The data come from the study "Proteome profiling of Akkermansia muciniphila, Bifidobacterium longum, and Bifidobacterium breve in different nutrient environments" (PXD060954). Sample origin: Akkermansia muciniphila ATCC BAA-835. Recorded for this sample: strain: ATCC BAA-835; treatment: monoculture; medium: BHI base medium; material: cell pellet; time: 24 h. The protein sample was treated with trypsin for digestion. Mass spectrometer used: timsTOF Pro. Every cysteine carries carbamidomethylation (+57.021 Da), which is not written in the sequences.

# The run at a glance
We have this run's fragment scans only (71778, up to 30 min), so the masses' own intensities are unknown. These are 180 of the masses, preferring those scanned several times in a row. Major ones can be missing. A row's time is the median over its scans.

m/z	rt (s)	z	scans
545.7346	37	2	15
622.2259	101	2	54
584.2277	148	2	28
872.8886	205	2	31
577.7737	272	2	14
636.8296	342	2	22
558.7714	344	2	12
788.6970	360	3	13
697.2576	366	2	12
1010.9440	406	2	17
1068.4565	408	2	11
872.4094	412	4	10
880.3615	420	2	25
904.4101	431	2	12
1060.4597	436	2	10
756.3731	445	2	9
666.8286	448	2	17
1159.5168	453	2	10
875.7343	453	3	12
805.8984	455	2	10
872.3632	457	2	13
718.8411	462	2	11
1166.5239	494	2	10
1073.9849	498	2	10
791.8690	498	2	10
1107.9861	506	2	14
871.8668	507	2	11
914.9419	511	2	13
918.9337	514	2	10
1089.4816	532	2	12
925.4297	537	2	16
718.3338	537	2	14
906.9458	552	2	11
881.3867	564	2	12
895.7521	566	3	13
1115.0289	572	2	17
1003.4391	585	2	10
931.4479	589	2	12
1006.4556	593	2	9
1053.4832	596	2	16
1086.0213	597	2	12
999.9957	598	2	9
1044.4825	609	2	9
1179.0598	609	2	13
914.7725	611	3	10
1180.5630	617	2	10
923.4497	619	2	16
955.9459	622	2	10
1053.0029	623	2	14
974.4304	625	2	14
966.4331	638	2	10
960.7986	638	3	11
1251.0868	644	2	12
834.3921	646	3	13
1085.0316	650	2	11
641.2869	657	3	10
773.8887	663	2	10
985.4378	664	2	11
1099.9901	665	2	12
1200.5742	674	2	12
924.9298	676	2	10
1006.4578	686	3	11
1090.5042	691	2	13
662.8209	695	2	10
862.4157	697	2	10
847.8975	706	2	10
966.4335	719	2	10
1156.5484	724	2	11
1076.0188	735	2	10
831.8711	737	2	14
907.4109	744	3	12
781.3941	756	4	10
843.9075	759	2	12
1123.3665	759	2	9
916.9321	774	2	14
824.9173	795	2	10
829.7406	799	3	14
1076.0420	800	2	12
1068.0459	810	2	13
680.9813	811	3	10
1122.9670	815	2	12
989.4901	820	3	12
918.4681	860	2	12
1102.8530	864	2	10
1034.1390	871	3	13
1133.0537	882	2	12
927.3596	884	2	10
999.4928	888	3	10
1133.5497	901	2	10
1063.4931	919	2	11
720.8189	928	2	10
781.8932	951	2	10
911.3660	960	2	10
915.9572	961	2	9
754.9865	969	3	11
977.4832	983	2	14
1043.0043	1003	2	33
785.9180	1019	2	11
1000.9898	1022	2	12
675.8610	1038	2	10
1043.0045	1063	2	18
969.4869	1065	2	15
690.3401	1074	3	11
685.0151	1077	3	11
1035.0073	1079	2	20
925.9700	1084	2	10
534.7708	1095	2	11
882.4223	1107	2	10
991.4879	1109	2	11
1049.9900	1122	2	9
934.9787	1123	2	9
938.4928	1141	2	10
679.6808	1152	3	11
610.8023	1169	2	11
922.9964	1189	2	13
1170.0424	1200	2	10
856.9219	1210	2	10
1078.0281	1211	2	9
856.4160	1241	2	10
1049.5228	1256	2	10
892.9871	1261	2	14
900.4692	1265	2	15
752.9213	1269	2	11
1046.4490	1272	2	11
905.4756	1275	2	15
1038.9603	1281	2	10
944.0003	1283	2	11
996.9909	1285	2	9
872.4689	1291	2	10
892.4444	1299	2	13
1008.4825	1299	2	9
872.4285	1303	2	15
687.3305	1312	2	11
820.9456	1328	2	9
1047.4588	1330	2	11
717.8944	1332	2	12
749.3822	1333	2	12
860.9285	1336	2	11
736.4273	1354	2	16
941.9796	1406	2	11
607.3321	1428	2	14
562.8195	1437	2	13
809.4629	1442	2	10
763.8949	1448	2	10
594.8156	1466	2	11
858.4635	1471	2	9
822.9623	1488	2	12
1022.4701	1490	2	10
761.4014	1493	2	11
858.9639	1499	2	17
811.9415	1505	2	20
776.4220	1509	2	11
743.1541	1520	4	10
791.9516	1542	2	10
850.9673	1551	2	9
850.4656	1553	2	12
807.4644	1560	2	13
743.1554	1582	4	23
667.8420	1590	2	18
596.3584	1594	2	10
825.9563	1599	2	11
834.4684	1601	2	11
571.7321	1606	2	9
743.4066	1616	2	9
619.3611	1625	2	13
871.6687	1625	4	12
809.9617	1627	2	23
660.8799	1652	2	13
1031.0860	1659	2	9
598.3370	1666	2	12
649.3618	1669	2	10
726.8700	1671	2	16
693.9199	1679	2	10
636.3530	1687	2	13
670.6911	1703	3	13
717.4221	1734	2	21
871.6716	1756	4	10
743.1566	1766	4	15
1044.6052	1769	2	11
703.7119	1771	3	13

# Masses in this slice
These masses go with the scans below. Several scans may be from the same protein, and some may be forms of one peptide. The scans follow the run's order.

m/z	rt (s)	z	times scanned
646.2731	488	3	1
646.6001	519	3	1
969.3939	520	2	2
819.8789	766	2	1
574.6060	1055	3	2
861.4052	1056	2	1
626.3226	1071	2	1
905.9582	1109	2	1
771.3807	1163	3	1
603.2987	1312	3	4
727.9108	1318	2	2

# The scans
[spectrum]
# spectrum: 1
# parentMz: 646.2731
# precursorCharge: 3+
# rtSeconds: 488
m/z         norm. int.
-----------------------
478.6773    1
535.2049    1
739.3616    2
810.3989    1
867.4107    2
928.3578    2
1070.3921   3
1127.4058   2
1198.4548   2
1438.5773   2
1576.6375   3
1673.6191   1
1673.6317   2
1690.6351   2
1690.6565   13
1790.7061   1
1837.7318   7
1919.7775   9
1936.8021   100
Ranking:
  VFDHCCHNGAYEGSGVK	very high
Fragment ions: {"precursor": 1936.8021, "y15": 1690.6565, "y16": 1837.7318, "b8": 1070.3921, "y9": 867.4107, "b10": 1198.4548, "y13": 1438.5773, "y7": 739.3616, "y15-NH3": 1673.6317, "b9": 1127.4058, "b7++": 478.6773, "y8": 810.3989, "b15-H2O": 1673.6191, "b16": 1790.7061}

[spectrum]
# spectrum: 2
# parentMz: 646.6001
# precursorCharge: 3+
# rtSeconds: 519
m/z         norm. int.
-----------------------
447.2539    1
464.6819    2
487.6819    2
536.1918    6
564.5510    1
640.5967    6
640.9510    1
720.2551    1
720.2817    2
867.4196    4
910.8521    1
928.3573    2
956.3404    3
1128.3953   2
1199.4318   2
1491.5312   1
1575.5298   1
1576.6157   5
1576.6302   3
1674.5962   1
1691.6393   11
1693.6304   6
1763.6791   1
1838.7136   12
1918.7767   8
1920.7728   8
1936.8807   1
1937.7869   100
Relative to scan 1, this peptide measures about 0.98 Da heavier. The peaks in common include that scan's y9. Shifted by that mass: scan 1's b9 to 1128.3953, b10 to 1199.4318, y15 to 1691.6393, y16 to 1838.7136.
Ranking:
  VFDHCCHN[Deamidated]GAYEGSGVK	very high
Fragment ions: {"precursor": 1937.7869, "y16": 1838.7136, "y15": 1691.6393, "precursor-H2O+++": 640.5967, "b8++": 536.1918, "y9": 867.4196, "b7": 956.3404, "y14": 1576.6302, "b10": 1199.4318, "y13++": 720.2817, "a7": 928.3573, "b9": 1128.3953, "y16-H2O++": 910.8521, "y5": 447.2539, "b12": 1491.5312, "b15-H2O": 1674.5962, "y15+++": 564.5510}

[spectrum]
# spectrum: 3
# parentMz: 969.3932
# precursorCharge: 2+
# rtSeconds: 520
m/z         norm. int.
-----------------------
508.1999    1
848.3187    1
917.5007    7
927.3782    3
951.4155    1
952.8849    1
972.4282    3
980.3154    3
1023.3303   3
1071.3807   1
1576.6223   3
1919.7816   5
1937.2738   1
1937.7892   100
Ranking:
  VFDHCCHN[Deamidated]GAYEGSGVK	low
Fragment ions: {"precursor": 1937.7892, "y14": 1576.6223, "b8": 1071.3807}

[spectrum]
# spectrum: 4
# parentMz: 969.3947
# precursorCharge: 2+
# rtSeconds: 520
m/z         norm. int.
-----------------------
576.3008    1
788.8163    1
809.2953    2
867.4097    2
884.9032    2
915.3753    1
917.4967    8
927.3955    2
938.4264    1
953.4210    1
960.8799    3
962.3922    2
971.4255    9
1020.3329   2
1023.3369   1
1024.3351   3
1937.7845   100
Ranking:
  VFDHCCHN[Deamidated]GAYEGSGVK	low
Fragment ions: {"precursor": 1937.7845, "precursor-NH3++": 960.8799, "y9": 867.4097, "b14-H2O++": 809.2953, "y14++": 788.8163, "y6": 576.3008}

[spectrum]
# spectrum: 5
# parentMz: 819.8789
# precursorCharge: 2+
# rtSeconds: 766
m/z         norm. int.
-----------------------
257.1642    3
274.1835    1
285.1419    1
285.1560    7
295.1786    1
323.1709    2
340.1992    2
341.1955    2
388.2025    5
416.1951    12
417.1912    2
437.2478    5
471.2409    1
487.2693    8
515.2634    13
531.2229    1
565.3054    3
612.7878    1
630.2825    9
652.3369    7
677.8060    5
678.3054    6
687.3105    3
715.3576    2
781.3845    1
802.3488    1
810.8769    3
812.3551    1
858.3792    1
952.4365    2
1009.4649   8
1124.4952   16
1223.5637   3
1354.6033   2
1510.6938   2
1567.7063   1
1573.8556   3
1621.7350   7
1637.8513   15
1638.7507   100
Ranking:
  AGGVMVDGGNESQYVR	very high
Fragment ions: {"precursor": 1638.7507, "y10": 1124.4952, "b6": 515.2634, "b5": 416.1951, "b7": 630.2825, "y9": 1009.4649, "a6": 487.2693, "b4": 285.1560, "y5": 652.3369, "y12++ 13C": 678.3054, "y12++": 677.8060, "a5": 388.2025, "y3": 437.2478, "b8": 687.3105, "y2-NH3": 257.1642, "y11": 1223.5637, "precursor-H2O++": 810.8769, "y4": 565.3054, "y12": 1354.6033, "y8": 952.4365, "y14": 1510.6938, "y2": 274.1835, "y15": 1567.7063, "y6": 781.3845, "b10": 858.3792}

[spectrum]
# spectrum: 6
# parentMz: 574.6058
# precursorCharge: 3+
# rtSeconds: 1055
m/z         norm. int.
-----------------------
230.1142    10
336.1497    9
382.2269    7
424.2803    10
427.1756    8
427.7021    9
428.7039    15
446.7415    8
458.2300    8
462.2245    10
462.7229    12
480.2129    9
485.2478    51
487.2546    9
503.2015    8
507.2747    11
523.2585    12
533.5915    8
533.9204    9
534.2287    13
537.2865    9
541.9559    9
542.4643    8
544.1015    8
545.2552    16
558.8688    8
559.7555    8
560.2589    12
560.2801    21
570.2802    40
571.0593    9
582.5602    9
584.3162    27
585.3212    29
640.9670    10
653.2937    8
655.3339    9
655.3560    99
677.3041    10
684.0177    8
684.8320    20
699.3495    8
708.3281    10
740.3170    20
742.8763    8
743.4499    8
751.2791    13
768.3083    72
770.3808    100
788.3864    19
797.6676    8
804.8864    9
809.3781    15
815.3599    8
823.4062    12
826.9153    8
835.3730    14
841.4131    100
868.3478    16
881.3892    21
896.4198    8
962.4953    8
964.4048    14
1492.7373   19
Ranking:
  NDLHQCIADAVYFR	very high
Fragment ions: {"y7": 841.4131, "y6": 770.3808, "y5": 655.3560, "b6": 768.3083, "y3": 485.2478, "y4": 584.3162, "b7": 881.3892, "y12": 1492.7373, "b6-NH3": 751.2791, "b9++": 534.2287, "y7-H2O": 823.4062, "b4": 480.2129}

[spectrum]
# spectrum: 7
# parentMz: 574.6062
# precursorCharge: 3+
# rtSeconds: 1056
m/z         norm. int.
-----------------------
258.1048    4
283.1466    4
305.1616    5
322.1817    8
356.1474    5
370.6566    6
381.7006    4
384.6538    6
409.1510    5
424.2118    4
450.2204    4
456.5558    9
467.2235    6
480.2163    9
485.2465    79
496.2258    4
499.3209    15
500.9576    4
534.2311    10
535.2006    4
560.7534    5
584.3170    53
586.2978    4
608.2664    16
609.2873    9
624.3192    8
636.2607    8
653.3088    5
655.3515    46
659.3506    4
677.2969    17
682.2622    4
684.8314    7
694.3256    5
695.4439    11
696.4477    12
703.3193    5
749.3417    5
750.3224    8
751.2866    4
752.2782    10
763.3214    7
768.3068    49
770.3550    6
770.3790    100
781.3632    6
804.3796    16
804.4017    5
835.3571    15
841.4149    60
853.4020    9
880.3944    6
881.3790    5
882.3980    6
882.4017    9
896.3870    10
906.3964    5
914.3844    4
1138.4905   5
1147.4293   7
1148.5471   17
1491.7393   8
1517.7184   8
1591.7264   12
Same precursor as scan 6 and at about the same time. The peaks in common include scan 6's b6, b7, b9++, y3, y4, y5, y6 and y7.
Ranking:
  NDLHQCIADAVYFR	very high
Fragment ions: {"y6": 770.3790, "y3": 485.2465, "y7": 841.4149, "y4": 584.3170, "b6": 768.3068, "y5": 655.3515, "b5": 608.2664, "y13++": 804.3796, "b9++": 534.2311, "b4": 480.2163, "y2": 322.1817, "b6++": 384.6538, "b10-H2O++": 560.7534, "y2-NH3": 305.1616, "b10": 1138.4905, "b7": 881.3790, "b6-NH3": 751.2866, "internal ADA": 258.1048}

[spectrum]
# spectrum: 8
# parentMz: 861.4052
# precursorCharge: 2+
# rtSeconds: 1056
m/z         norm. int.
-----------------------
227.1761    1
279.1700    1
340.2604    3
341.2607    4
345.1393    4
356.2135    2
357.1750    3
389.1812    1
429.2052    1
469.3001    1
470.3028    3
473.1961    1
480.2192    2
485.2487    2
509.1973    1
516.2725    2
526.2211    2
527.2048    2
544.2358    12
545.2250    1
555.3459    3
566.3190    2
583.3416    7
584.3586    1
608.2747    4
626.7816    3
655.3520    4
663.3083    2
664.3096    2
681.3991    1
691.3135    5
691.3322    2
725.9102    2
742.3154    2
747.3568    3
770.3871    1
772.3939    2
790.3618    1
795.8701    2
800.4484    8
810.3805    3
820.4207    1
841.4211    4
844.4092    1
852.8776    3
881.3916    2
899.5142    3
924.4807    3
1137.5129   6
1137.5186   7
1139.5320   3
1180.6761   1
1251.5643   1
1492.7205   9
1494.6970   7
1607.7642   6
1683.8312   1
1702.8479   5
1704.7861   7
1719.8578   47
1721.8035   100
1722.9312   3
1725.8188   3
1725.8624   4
Same neutral mass as scan 6, in a different charge state and at about the same time. Shared peaks include scan 6's b4, b7, y3, y5, y6, y7 and y12.
Ranking:
  NDLHQCIADAVYFR	high
Fragment ions: {"precursor": 1721.8035, "y12": 1492.7205, "y13": 1607.7642, "y5": 655.3520, "b5": 608.2747, "y7": 841.4211, "precursor-NH3++": 852.8776, "b4": 480.2192, "y3": 485.2487, "y13-NH3++": 795.8701, "b7": 881.3916, "y6": 770.3871}
Another precursor seems to contribute: LLLENPETFM[Oxidation]GQSPK (2+), giving b2 227.1761, b3 340.2604, b4 469.3001, b5 583.3416, y6 663.3083, y7 810.3805, y10 1137.5186, y11 1251.5643

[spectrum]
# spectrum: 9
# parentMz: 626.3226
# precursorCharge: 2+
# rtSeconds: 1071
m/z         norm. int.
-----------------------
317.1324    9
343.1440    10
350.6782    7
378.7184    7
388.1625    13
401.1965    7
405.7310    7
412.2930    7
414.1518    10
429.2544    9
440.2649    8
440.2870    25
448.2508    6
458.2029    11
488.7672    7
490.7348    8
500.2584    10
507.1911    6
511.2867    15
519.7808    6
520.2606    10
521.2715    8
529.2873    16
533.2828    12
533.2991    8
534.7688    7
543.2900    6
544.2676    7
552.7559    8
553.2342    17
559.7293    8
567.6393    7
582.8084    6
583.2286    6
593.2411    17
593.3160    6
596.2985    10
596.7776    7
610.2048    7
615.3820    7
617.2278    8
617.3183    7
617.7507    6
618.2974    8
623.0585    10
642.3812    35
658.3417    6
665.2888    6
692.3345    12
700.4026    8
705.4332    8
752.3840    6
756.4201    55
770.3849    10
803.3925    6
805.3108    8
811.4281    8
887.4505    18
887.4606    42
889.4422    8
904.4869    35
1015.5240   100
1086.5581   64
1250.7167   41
Ranking:
  KAVETLGGMQAF	very high
Fragment ions: {"b10": 1015.5240, "b11": 1086.5581, "b8": 756.4201, "b9": 887.4606, "b6": 642.3812, "y5": 553.2342, "y6-NH3": 593.2411, "b5-H2O": 511.2867, "internal GMQA": 388.1625, "b8++": 378.7184, "precursor-H2O++": 617.3183, "b11-H2O++": 534.7688}

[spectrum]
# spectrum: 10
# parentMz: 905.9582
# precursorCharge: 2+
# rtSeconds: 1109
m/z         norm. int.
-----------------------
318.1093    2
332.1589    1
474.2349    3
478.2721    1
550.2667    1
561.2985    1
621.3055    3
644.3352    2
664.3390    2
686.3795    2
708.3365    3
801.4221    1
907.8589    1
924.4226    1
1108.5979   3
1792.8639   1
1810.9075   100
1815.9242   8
Ranking:
  HVQLGEEMGLGVADLSR	high
Fragment ions: {"precursor": 1810.9075, "b6": 664.3390, "b8": 924.4226, "y5": 561.2985, "b4": 478.2721}

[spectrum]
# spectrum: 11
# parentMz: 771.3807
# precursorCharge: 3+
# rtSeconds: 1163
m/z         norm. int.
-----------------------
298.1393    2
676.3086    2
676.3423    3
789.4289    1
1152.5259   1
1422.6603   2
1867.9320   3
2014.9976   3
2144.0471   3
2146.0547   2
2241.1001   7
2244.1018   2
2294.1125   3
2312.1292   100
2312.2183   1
Ranking:
  APEFGANTHPETVATLVELCR	high
Fragment ions: {"precursor": 2312.1292, "y20": 2241.1001, "y19": 2144.0471, "y5": 676.3423, "y17": 1867.9320, "y18": 2014.9976, "b3": 298.1393, "b14": 1422.6603, "b13++": 676.3086, "y6": 789.4289}

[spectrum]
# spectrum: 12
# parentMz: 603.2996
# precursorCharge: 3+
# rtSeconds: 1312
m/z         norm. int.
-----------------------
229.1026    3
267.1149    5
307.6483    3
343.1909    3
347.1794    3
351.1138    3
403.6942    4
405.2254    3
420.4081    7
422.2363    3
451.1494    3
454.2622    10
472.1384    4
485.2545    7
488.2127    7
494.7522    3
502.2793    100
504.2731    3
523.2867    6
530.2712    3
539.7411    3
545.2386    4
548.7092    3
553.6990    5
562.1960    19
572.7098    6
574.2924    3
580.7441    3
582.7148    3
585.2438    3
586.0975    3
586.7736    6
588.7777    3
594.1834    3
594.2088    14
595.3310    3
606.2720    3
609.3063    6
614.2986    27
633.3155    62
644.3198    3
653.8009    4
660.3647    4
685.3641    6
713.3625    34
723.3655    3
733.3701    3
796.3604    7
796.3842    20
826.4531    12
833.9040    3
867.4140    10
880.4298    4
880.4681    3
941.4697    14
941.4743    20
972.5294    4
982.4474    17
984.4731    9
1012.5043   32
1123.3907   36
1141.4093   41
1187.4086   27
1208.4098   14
Ranking:
  KPDLCVLDAYMPMVR	very high
Fragment ions: {"y4": 502.2793, "y5": 633.3155, "b6": 713.3625, "b9": 1012.5043, "b5": 614.2986, "b8": 941.4743, "y6": 796.3842, "y8": 982.4474, "b7": 826.4531, "b4": 454.2622, "y7": 867.4140, "y4-NH3": 485.2545, "internal DLCV": 488.2127, "a6": 685.3641, "b11++": 653.8009, "y3": 405.2254, "b5++": 307.6483}

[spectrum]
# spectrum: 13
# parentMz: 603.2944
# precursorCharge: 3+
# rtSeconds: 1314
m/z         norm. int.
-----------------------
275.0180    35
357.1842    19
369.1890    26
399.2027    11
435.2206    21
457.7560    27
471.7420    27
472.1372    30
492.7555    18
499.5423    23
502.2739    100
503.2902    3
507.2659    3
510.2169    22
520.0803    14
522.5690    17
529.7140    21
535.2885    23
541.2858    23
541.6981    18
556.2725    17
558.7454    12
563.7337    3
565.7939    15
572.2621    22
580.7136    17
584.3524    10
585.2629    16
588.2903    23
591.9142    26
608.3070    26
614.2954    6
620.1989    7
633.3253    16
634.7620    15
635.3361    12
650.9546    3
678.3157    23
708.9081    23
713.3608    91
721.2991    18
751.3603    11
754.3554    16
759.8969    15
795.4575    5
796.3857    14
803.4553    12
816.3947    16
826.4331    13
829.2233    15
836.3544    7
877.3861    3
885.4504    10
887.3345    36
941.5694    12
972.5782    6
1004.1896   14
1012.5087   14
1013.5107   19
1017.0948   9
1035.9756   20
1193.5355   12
The same precursor as scan 12 and at about the same time. Recurring here: that scan's b5, b6, b9, y4, y5 and y6.
Ranking:
  KPDLCVLDAYMPMVR	high
Fragment ions: {"y4": 502.2739, "b6": 713.3608, "b10++": 588.2903, "b6++": 357.1842, "y5": 633.3253, "y6": 796.3857, "b9": 1012.5087, "b7": 826.4331, "b5": 614.2954}

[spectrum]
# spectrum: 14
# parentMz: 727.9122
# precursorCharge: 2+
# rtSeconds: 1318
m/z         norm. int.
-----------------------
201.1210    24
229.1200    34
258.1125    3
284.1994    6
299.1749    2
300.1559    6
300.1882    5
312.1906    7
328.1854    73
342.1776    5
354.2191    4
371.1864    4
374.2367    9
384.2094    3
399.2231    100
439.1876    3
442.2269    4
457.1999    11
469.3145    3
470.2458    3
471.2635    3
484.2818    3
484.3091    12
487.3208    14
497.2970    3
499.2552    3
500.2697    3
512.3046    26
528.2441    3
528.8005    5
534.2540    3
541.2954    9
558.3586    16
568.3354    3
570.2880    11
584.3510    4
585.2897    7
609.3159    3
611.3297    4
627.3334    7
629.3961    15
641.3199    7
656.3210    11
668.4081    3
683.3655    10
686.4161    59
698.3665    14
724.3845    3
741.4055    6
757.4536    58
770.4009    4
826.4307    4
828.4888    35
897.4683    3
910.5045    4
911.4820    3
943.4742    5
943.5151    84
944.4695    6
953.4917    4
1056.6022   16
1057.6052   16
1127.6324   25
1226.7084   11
Ranking:
  DIVAIDAAGAALLNK	very high
Fragment ions: {"b4": 399.2231, "y10": 943.5151, "b3": 328.1854, "y7": 686.4161, "y8": 757.4536, "y9": 828.4888, "b2": 229.1200, "b5": 512.3046, "y12": 1127.6324, "a2": 201.1210, "y11 13C": 1057.6052, "y11": 1056.6022, "y5": 558.3586, "y6": 629.3961, "b7": 698.3665, "y4": 487.3208, "a5": 484.3091, "y13": 1226.7084, "y3": 374.2367, "b6": 627.3334, "internal AID": 300.1559, "y11++": 528.8005, "a3": 300.1882, "b9": 826.4307, "b6-H2O": 609.3159, "b10": 897.4683, "y4-H2O": 469.3145}

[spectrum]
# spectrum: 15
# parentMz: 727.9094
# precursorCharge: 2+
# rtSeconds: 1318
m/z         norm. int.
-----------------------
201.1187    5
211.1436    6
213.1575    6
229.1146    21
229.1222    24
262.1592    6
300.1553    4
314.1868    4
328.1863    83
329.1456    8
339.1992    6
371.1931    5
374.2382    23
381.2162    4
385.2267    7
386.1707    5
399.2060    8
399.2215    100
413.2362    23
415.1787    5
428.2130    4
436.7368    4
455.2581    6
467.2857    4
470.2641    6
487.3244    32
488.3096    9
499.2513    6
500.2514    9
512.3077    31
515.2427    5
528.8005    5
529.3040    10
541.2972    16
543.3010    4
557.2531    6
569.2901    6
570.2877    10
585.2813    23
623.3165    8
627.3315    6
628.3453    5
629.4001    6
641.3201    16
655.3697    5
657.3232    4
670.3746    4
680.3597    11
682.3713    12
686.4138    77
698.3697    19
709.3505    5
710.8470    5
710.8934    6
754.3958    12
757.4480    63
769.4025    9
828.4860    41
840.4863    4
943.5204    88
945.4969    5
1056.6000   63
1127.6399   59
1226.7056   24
The same precursor as scan 14 and at about the same time. Shared peaks include scan 14's y7, y8, y9, y10, y11, y11++, y12 and y13.
Ranking:
  DIVAIDAAGAALLNK	very high
Fragment ions: {"b4": 399.2215, "y10": 943.5204, "b3": 328.1863, "y7": 686.4138, "y8": 757.4480, "y11": 1056.6000, "y12": 1127.6399, "y9": 828.4860, "y4": 487.3244, "b5": 512.3077, "y13": 1226.7056, "y3": 374.2382, "b2": 229.1146, "b7": 698.3697, "b7-H2O": 680.3597, "b8": 769.4025, "y6": 629.4001, "b6": 627.3315, "internal IV": 213.1575, "internal AIDA": 371.1931, "y11++": 528.8005, "b4-H2O": 381.2162, "a7": 670.3746, "internal AID": 300.1553}

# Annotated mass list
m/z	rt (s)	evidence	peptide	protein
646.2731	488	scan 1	VFDHCCHNGAYEGSGVK	DUF362 domain-containing protein (B2UQQ8)
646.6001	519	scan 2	VFDHCCHN[Deamidated]GAYEGSGVK	DUF362 domain-containing protein (B2UQQ8)
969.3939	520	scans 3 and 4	VFDHCCHN[Deamidated]GAYEGSGVK (uncertain)	DUF362 domain-containing protein (B2UQQ8), if the peptide is right
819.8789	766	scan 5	AGGVMVDGGNESQYVR	DUF362 domain-containing protein (B2UQQ8)
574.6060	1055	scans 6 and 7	NDLHQCIADAVYFR	DUF362 domain-containing protein (B2UQQ8)
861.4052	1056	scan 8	NDLHQCIADAVYFR	DUF362 domain-containing protein (B2UQQ8)
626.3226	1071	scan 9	KAVETLGGMQAF	DUF362 domain-containing protein (B2UQQ8)
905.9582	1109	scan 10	HVQLGEEMGLGVADLSR	DUF362 domain-containing protein (B2UQQ8)
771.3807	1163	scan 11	APEFGANTHPETVATLVELCR	DUF362 domain-containing protein (B2UQQ8)
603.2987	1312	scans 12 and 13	KPDLCVLDAYMPMVR	DUF362 domain-containing protein (B2UQQ8)
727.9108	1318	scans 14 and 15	DIVAIDAAGAALLNK	DUF362 domain-containing protein (B2UQQ8)

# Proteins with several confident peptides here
- Scans 1, 2, 5, 6, 7, 8, 9, 10, 11, 12, 13, 14 and 15: 8 peptides of DUF362 domain-containing protein (Amuc_0961, B2UQQ8). These scans cover residues 34-45, 63-83, 92-108, 114-129, 187-215, 237-251 and 257-273 of its 282 residues. Scans 3 and 4 may belong here too.